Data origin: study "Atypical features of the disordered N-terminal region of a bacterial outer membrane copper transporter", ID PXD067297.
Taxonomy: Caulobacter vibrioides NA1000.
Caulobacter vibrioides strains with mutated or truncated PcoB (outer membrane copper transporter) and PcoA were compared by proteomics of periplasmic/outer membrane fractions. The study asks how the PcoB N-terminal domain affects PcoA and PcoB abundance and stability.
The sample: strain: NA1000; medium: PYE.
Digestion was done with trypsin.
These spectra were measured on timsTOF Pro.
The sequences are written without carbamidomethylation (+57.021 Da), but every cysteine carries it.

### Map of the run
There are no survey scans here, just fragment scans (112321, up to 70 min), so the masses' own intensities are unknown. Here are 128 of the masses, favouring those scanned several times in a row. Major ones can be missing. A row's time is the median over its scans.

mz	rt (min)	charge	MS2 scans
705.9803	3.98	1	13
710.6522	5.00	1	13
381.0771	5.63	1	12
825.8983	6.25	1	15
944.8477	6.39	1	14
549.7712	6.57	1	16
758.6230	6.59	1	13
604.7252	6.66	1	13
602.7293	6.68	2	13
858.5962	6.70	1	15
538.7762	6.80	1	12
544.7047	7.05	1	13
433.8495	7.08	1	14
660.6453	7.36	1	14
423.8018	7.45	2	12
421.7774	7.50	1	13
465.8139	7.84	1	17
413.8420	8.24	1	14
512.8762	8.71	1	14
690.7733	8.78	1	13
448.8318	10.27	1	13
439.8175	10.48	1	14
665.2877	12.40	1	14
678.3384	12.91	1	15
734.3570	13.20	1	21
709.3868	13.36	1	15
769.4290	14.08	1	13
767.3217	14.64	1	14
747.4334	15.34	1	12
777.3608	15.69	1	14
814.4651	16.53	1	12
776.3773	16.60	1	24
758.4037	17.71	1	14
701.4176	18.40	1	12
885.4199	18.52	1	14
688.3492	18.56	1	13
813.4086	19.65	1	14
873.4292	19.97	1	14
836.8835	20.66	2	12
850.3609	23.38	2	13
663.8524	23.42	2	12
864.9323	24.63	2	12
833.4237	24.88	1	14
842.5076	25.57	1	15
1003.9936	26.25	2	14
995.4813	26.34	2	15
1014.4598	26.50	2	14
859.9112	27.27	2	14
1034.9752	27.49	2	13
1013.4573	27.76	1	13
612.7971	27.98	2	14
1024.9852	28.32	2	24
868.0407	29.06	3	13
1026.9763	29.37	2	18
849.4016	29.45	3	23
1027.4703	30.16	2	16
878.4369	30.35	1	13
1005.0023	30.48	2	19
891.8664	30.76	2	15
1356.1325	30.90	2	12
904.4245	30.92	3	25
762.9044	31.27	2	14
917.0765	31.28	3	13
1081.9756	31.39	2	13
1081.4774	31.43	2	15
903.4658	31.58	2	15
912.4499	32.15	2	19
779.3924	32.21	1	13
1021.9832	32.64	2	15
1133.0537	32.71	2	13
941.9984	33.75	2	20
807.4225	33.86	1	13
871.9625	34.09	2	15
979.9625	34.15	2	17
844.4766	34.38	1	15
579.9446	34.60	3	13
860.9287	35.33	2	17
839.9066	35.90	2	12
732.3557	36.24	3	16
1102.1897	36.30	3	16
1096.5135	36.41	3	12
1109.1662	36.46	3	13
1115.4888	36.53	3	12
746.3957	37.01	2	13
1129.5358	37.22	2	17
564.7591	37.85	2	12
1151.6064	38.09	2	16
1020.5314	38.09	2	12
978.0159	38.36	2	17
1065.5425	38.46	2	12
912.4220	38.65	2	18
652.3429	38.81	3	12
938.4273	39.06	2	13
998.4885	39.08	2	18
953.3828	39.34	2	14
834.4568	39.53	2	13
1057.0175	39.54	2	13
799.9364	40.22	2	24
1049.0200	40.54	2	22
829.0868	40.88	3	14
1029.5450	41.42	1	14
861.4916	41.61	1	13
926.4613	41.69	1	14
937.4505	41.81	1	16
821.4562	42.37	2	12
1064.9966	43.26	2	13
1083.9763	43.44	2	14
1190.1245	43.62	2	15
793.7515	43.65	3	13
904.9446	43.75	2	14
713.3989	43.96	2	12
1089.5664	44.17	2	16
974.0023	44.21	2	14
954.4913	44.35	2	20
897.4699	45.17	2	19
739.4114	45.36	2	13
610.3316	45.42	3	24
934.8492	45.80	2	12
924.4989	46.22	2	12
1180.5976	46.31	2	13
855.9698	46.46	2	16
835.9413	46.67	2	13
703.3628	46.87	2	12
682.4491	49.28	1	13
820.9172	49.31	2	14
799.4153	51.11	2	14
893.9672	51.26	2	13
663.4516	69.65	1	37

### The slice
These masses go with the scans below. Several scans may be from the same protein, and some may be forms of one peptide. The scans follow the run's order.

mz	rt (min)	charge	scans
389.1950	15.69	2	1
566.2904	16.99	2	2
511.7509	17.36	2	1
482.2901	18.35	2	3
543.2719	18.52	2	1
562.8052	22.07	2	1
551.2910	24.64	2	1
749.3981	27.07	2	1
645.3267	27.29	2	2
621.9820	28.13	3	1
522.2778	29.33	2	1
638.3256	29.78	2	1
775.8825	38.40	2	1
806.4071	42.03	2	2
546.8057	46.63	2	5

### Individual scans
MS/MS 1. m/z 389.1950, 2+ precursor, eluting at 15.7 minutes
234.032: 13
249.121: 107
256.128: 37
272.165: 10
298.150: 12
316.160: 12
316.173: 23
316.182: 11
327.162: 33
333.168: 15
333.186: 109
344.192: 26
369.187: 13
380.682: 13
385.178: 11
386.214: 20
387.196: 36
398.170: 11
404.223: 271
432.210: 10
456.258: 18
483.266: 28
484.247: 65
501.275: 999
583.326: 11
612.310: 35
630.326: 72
Match: FEPASAR (0.99)
Protein: Electron transport complex I subunit, NADH-ubiquinone oxidoreductase (CCNA_01453, A0A0H3C847)
Fragment ions: 249.12 (a2) | 256.13 (int. PAS) | 316.16 (y3-NH3) | 333.19 (y3) | 380.68 (p-NH3^2) | 386.21 (y4-H2O) | 387.20 (y4-NH3) | 404.22 (y4) | 483.27 (y5-H2O) | 484.25 (y5-NH3) | 501.28 (y5) | 612.31 (y6-H2O) | 630.33 (y6)

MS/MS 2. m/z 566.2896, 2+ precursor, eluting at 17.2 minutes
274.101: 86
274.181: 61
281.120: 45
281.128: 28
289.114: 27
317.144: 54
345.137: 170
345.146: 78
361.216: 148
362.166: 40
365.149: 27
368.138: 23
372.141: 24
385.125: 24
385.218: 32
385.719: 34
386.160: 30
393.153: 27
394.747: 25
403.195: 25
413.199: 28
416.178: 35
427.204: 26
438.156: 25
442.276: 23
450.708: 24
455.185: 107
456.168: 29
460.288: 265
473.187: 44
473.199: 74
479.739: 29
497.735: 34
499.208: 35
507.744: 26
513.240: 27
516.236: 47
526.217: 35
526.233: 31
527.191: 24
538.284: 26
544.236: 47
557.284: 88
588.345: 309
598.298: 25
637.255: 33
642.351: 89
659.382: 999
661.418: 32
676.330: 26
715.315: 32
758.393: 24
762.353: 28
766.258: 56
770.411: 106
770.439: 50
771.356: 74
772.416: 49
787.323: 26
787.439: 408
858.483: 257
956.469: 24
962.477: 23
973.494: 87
Match: GTDAQAQVSVR (0.99)
Protein: 2-isopropylmalate synthase (leuA, B8H607)
Fragment ions: 274.10 (b3) | 317.14 (a4) | 345.14 (b4) | 361.22 (y3) | 385.22 (y7-H2O^2) | 385.72 (y7-NH3^2) | 416.18 (int. TDAQ) | 442.28 (y4-H2O) | 455.19 (b5-H2O) | 456.17 (b5-NH3) | 460.29 (y4) | 473.20 (b5) | 516.24 (a6) | 526.23 (b6-H2O) | 544.24 (b6) | 557.28 (p-H2O^2) | 588.35 (y5) | 642.35 (y6-NH3) | 659.38 (y6) | 770.41 (y7-NH3) | 771.36 (b8) | 787.44 (y7) | 858.48 (y8) | 956.47 (y9-NH3) | 973.49 (y9)

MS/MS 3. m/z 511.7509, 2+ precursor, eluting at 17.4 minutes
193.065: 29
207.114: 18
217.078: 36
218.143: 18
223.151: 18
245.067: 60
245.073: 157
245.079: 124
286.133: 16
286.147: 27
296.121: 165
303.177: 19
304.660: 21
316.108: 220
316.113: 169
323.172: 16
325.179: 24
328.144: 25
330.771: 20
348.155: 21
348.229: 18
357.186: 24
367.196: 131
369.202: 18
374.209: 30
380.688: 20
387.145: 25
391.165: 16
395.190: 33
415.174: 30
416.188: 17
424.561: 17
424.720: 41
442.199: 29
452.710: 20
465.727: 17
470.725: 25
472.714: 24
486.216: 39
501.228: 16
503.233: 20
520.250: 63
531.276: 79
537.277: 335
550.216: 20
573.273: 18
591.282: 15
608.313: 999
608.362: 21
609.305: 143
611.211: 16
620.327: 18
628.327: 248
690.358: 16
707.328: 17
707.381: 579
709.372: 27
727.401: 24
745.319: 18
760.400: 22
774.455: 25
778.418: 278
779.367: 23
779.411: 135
Match: DEAVAYAQR (0.99)
Protein: Electron transport complex I subunit, NADH-ubiquinone oxidoreductase (CCNA_01453, A0A0H3C847)
Fragment ions: 217.08 (a2) | 245.08 (b2) | 286.15 (y2-NH3) | 303.18 (y2) | 304.66 (y5^2) | 316.11 (b3) | 357.19 (y3-NH3) | 374.21 (y3) | 486.22 (b5) | 503.23 (p-NH3^2) | 520.25 (y4-NH3) | 537.28 (y4) | 591.28 (y5-NH3) | 608.31 (y5) | 690.36 (y6-NH3) | 707.38 (y6) | 778.42 (y7)

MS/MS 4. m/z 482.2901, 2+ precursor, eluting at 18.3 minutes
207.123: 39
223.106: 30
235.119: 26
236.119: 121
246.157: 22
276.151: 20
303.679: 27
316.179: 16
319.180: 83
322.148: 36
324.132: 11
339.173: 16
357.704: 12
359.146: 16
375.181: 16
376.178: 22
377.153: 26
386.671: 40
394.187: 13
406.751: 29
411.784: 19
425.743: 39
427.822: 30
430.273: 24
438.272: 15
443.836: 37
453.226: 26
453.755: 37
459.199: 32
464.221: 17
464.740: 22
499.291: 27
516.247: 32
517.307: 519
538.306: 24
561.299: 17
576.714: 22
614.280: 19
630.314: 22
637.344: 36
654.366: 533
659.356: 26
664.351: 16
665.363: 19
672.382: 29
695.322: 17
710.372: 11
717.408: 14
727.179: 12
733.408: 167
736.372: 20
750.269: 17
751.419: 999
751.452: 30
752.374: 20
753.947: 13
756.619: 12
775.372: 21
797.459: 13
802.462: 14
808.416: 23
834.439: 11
Match: IVPHSAALR (0.99)
Protein: 2-isopropylmalate synthase (leuA, B8H607)
Fragment ions: 207.12 (int. PH-CO) | 235.12 (int. PH) | 319.18 (y6-NH3^2) | 322.15 (int. PHS) | 425.74 (y8^2) | 430.27 (y4) | 464.22 (int. PHSAA) | 499.29 (y5-H2O) | 517.31 (y5) | 637.34 (y6-NH3) | 654.37 (y6) | 733.41 (y7-H2O) | 751.42 (y7)

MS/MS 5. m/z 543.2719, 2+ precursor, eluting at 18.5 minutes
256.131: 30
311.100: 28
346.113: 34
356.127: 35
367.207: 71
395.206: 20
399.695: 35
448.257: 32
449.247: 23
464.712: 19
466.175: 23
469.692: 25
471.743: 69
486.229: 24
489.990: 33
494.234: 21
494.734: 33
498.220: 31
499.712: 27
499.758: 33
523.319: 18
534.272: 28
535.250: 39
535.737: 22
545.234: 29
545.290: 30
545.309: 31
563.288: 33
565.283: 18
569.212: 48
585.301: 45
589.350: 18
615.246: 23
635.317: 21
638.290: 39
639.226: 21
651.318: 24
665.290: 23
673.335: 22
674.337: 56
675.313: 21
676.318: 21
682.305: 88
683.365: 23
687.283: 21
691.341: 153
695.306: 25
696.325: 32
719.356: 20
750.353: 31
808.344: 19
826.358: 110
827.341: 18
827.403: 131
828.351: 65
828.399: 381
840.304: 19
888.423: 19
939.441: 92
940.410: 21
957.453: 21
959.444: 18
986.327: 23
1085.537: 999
Match: SGIHQDGMLK (0.99)
Protein: 2-isopropylmalate synthase (leuA, B8H607)
Fragment ions: 367.21 (a4) | 395.21 (b4) | 448.26 (y4) | 494.23 (int. IHQD) | 499.76 (y9^2) | 534.27 (p-H2O^2) | 563.29 (y5) | 638.29 (b6) | 673.34 (y6-H2O) | 691.34 (y6) | 695.31 (b7) | 808.34 (b8-H2O) | 826.36 (b8) | 828.40 (y7) | 939.44 (b9) | 1085.54 (p)

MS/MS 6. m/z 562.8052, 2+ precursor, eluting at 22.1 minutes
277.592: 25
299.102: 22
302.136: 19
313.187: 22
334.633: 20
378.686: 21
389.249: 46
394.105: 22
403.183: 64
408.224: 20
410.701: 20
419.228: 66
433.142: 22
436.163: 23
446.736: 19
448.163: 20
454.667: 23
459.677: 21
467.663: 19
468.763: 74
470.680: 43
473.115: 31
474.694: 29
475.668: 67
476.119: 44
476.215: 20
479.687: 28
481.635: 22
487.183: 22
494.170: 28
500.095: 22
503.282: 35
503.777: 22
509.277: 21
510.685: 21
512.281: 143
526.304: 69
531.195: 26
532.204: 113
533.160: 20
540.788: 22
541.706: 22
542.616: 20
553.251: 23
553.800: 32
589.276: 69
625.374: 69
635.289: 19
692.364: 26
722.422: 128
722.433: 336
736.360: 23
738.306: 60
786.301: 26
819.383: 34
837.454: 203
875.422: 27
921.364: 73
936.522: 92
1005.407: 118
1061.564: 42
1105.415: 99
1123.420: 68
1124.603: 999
Match: TSVDPVHITR (0.99)
Protein: 2-isopropylmalate synthase (leuA, B8H607)
Fragment ions: 302.14 (int. SVD) | 313.19 (y5^2) | 389.25 (y3) | 403.18 (b4) | 419.23 (y7^2) | 468.76 (y8^2) | 503.28 (y9-H2O^2) | 509.28 (y4-NH3) | 512.28 (y9^2) | 526.30 (y4) | 553.80 (p-H2O^2) | 625.37 (y5) | 722.43 (y6) | 736.36 (b7) | 837.45 (y7) | 936.52 (y8) | 1124.60 (p)

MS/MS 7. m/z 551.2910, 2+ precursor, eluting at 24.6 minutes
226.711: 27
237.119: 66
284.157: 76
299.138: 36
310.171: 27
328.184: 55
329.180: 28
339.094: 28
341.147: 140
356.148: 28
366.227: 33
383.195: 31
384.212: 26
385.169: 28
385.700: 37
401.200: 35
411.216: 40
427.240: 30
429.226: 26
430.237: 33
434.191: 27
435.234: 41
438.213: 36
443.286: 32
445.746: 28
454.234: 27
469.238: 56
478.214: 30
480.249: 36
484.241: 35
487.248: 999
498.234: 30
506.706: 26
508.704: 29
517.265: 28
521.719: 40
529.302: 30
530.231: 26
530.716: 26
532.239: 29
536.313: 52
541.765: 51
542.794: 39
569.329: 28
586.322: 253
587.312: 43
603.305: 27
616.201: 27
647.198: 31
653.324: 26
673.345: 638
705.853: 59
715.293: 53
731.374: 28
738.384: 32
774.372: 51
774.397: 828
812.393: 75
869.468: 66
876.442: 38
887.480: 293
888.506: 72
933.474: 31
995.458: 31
Match: DVITSVPGADK (0.99)
Protein: 2-isopropylmalate synthase (leuA, B8H607)
Fragment ions: 284.16 (int. SVP) | 310.17 (b3-H2O) | 328.18 (b3) | 341.15 (int. PGAD) | 411.22 (b4-H2O) | 429.23 (b4) | 435.23 (y9-H2O^2) | 469.24 (y5-H2O) | 487.25 (y5) | 586.32 (y6) | 673.35 (y7) | 774.40 (y8) | 869.47 (y9-H2O) | 887.48 (y9)

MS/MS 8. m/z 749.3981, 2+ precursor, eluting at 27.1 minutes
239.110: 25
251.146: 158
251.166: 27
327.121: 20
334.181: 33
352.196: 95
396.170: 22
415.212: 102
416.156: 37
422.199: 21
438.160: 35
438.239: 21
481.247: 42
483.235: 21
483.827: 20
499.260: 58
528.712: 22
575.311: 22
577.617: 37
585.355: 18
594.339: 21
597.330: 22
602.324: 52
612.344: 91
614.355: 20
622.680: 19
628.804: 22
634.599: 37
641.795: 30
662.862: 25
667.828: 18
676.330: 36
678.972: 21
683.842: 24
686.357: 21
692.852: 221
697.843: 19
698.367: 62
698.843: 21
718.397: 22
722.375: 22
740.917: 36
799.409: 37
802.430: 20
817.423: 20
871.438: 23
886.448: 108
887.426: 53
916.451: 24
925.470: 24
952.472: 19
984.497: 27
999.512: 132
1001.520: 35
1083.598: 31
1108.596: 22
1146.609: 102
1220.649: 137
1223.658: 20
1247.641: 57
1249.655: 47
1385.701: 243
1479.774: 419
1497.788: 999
Match: IHTFISTSPVHMK (0.99)
Protein: 2-isopropylmalate synthase (leuA, B8H607)
Fragment ions: 251.15 (b2) | 334.18 (b3-H2O) | 352.20 (b3) | 415.21 (y3) | 481.25 (b4-H2O) | 499.26 (b4) | 594.34 (b5-H2O) | 612.34 (b5) | 683.84 (y12-H2O^2) | 692.85 (y12^2) | 698.37 (y6) | 799.41 (y7) | 886.45 (y8) | 984.50 (b9) | 999.51 (y9) | 1083.60 (b10) | 1146.61 (y10) | 1220.65 (b11) | 1247.64 (y11) | 1497.79 (p)

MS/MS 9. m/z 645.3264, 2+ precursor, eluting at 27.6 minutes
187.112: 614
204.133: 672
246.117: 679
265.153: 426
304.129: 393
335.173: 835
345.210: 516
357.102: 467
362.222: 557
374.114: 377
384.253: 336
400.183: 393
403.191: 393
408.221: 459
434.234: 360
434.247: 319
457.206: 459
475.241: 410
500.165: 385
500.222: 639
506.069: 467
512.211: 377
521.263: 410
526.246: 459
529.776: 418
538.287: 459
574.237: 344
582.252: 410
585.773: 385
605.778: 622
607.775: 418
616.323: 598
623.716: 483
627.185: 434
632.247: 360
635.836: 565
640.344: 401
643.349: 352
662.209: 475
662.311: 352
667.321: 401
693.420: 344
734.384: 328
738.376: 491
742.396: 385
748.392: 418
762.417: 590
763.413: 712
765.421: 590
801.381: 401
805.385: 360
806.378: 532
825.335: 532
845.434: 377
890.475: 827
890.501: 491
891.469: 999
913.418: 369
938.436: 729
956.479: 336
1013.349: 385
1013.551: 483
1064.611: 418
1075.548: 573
Match: DVGQGATNLVMGK (0.99)
Protein: 2-isopropylmalate synthase (leuA, B8H607)
Fragment ions: 204.13 (y2) | 335.17 (y3) | 400.18 (b4) | 408.22 (y8-H2O^2) | 434.25 (y4) | 457.21 (b5) | 529.78 (y11-NH3^2) | 538.29 (y11^2) | 762.42 (y7) | 890.48 (y9) | 1075.55 (y11)

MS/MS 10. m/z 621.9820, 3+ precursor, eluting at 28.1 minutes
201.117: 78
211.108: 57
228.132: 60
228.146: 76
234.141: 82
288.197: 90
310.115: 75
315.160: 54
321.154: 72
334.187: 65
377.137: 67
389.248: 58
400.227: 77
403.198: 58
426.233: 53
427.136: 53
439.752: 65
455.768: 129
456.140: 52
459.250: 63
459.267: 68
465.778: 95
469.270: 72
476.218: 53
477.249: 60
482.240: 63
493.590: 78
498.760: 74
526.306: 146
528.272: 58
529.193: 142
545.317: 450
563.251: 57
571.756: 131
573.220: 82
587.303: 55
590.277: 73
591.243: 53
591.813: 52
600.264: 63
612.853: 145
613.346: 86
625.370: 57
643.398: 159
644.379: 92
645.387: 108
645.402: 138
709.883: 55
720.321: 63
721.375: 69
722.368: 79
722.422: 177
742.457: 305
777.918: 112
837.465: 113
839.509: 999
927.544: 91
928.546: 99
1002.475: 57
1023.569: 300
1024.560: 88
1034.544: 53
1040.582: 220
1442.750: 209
Compared with scan 6, the neutral mass is about 739.33 Da heavier. Shared peaks include that scan's y3, y4, y5, y6 and y7.
Match: GDHLPYGTSVDPVHITR (0.99)
Protein: 2-isopropylmalate synthase (leuA, B8H607)
Fragment ions: 310.12 (b3) | 389.25 (y3) | 526.31 (y4) | 571.76 (b11^2) | 625.37 (y5) | 721.38 (y13^2) | 722.42 (y6) | 777.92 (y14^2) | 837.47 (y7) | 1023.57 (y9)

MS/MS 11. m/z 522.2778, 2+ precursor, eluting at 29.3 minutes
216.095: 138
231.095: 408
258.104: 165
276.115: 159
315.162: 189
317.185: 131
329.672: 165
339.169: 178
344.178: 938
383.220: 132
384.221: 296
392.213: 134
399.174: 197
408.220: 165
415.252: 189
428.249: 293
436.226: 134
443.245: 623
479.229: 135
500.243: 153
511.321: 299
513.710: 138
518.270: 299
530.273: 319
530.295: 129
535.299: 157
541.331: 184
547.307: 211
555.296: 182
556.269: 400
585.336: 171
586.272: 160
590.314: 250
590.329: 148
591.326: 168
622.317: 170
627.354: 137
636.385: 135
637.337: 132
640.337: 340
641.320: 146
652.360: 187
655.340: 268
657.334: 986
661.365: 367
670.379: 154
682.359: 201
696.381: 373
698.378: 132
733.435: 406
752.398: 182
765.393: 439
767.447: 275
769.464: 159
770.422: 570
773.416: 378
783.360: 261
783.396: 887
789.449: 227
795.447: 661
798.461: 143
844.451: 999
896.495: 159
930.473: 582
Match: LFQVHAVTE (0.99)
Protein: 2-isopropylmalate synthase (leuA, B8H607)
Fragment ions: 231.10 (y2-H2O) | 436.23 (int. QVHA) | 556.27 (y5) | 655.34 (y6) | 696.38 (b6) | 765.39 (y7-H2O) | 783.40 (y7) | 795.45 (b7) | 896.50 (b8)

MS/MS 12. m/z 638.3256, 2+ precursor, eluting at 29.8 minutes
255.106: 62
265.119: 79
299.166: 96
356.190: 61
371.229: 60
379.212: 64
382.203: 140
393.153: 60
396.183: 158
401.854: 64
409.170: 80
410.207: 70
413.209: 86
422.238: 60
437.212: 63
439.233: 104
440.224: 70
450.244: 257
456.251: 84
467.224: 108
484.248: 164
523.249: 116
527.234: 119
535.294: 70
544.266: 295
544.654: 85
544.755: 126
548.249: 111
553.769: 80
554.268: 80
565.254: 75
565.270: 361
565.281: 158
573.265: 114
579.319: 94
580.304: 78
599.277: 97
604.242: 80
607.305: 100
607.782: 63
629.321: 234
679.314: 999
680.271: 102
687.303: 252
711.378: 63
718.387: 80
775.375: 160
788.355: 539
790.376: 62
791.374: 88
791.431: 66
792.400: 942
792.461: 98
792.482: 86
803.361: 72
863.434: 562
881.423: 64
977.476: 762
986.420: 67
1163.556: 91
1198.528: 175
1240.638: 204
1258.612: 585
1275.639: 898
Match: LGQNALNDAFGR (0.99)
Protein: 2-isopropylmalate synthase (leuA, B8H607)
Fragment ions: 299.17 (b3) | 379.21 (y3) | 396.18 (b4-NH3) | 413.21 (b4) | 450.24 (y4) | 456.25 (a5) | 467.22 (b5-NH3) | 484.25 (b5) | 544.27 (y10-H2O^2) | 544.76 (y10-NH3^2) | 548.25 (y5-NH3) | 565.27 (y5) | 573.27 (y11-NH3^2) | 579.32 (b6-H2O) | 580.30 (b6-NH3) | 629.32 (p-H2O^2) | 679.31 (y6) | 711.38 (b7) | 775.38 (y7-NH3) | 792.40 (y7) | 863.43 (y8) | 977.48 (y9) | 1275.64 (p)

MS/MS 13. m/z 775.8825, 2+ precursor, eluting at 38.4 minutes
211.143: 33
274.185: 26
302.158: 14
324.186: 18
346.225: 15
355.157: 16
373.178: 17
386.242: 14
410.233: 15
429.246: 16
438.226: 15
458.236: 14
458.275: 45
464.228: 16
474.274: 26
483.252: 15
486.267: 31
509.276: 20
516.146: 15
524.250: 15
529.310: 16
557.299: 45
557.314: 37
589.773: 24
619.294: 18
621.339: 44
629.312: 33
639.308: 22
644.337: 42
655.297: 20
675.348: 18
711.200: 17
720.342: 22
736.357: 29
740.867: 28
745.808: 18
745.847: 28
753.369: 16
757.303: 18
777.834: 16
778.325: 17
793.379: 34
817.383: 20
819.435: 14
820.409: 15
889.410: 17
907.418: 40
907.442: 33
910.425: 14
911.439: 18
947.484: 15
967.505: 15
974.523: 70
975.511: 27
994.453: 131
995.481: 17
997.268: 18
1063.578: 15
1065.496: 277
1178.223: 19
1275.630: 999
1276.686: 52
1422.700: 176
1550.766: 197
Match: AGFPIASNGDFEAVR (0.99)
Protein: 2-isopropylmalate synthase (leuA, B8H607)
Fragment ions: 211.14 (int. PI) | 274.19 (y2) | 373.18 (b4) | 429.25 (int. FPIA) | 458.28 (a5) | 474.27 (y4) | 483.25 (int. PIASN) | 486.27 (b5) | 524.25 (y10-H2O^2) | 529.31 (a6) | 557.31 (b6) | 621.34 (y5) | 629.31 (y12-H2O^2) | 644.34 (b7) | 736.36 (y6) | 793.38 (y7) | 889.41 (y8-H2O) | 907.42 (y8) | 994.45 (y9) | 1065.50 (y10) | 1275.63 (y12) | 1422.70 (y13)

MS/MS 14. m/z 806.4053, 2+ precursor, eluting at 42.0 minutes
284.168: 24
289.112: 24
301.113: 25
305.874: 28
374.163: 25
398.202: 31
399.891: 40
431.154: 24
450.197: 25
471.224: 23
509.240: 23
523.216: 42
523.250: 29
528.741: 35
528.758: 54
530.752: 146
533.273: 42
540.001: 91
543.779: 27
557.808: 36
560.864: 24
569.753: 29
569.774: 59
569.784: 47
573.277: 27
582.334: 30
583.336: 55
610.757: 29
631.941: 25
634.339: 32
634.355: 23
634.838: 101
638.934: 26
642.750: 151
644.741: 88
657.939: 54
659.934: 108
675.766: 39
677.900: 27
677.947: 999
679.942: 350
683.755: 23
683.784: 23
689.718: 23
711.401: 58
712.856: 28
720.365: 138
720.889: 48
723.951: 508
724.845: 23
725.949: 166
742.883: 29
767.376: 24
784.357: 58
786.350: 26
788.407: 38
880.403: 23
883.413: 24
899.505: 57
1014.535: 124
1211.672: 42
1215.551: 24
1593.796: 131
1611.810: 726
Match: ATGDGPVDAVFNAIHK (0.90)
Protein: 2-isopropylmalate synthase (leuA, B8H607)
Fragment ions: 284.17 (y2) | 582.33 (y5) | 634.34 (y12^2) | 720.37 (y14^2) | 724.85 (b15-NH3^2) | 883.41 (b10) | 899.51 (y8) | 1014.54 (y9) | 1215.55 (b13) | 1611.81 (p)

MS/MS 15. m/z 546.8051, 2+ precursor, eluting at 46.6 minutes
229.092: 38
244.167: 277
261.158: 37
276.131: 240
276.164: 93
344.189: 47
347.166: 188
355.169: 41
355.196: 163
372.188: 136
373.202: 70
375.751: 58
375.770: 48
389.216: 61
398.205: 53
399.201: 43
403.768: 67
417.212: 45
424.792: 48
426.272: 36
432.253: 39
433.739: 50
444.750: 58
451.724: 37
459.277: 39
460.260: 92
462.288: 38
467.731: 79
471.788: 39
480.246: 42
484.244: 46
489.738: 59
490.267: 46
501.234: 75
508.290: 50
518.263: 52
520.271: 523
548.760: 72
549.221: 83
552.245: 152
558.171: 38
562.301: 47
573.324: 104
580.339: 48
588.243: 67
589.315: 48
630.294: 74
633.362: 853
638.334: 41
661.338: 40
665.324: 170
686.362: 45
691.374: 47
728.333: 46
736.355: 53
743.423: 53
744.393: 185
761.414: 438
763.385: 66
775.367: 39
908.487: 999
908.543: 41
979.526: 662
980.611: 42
Match: IAFQLFEPK (0.99)
Protein: Electron transport complex I subunit, NADH-ubiquinone oxidoreductase (CCNA_01453, A0A0H3C847)
Fragment ions: 244.17 (y2) | 261.16 (int. LF) | 355.20 (y3-H2O) | 373.20 (y3) | 389.22 (int. FQL) | 460.26 (b4) | 490.27 (y8^2) | 518.26 (int. QLFE) | 520.27 (y4) | 633.36 (y5) | 743.42 (y6-H2O) | 744.39 (y6-NH3) | 761.41 (y6) | 908.49 (y7) | 979.53 (y8)

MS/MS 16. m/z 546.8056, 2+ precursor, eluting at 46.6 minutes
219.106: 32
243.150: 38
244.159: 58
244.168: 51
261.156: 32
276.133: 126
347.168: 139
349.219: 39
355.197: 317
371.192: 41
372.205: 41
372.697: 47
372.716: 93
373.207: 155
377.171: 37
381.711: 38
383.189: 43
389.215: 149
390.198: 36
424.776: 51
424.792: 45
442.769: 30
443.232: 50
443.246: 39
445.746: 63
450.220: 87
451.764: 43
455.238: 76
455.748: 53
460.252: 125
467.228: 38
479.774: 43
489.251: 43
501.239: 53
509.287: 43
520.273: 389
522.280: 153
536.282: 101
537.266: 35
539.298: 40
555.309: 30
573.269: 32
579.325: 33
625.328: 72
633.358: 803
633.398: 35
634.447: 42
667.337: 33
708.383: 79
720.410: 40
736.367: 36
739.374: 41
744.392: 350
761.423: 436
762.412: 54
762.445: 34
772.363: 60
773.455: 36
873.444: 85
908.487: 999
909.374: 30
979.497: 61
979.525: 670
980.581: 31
Same precursor as scan 15 and at about the same time. The peaks in common include that scan's b4, y2, y3, y4, y5, y6, y7 and y8.
Match: IAFQLFEPK (0.99)
Protein: Electron transport complex I subunit, NADH-ubiquinone oxidoreductase (CCNA_01453, A0A0H3C847)
Fragment ions: 244.17 (y2) | 276.13 (int. FQ) | 355.20 (y3-H2O) | 372.21 (y6-H2O^2) | 372.70 (y6-NH3^2) | 373.21 (y3) | 389.22 (int. FQL) | 443.23 (b4-NH3) | 445.75 (y7-H2O^2) | 460.25 (b4) | 520.27 (y4) | 633.36 (y5) | 720.41 (b6) | 744.39 (y6-NH3) | 761.42 (y6) | 908.49 (y7) | 979.53 (y8)

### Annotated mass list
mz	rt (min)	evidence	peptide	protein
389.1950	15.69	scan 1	FEPASAR	Electron transport complex I subunit, NADH-ubiquinone oxidoreductase (A0A0H3C847)
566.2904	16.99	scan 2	GTDAQAQVSVR	leuA
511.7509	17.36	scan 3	DEAVAYAQR	Electron transport complex I subunit, NADH-ubiquinone oxidoreductase (A0A0H3C847)
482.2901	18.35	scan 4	IVPHSAALR	leuA
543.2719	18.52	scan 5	SGIHQDGMLK	leuA
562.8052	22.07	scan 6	TSVDPVHITR	leuA
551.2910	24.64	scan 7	DVITSVPGADK	leuA
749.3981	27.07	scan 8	IHTFISTSPVHMK	leuA
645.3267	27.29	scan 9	DVGQGATNLVMGK	leuA
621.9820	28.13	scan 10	GDHLPYGTSVDPVHITR	leuA
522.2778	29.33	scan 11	LFQVHAVTE	leuA
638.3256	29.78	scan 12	LGQNALNDAFGR	leuA
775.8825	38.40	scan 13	AGFPIASNGDFEAVR	leuA
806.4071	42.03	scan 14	ATGDGPVDAVFNAIHK	leuA
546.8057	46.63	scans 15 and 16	IAFQLFEPK	Electron transport complex I subunit, NADH-ubiquinone oxidoreductase (A0A0H3C847)

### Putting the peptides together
- Scans 1, 3, 15 and 16: 3 peptides of Electron transport complex I subunit, NADH-ubiquinone oxidoreductase (CCNA_01453, A0A0H3C847). These scans cover residues 27-33, 59-67 and 70-78 of its 101 residues.
- Scans 2, 4, 5, 6, 7, 8, 9, 10, 11, 12, 13 and 14: 12 peptides of 2-isopropylmalate synthase (leuA, B8H607). These scans cover residues 55-69, 106-118, 196-206, 262-278, 307-316, 328-340, 358-369 and 431-475 of its 524 residues.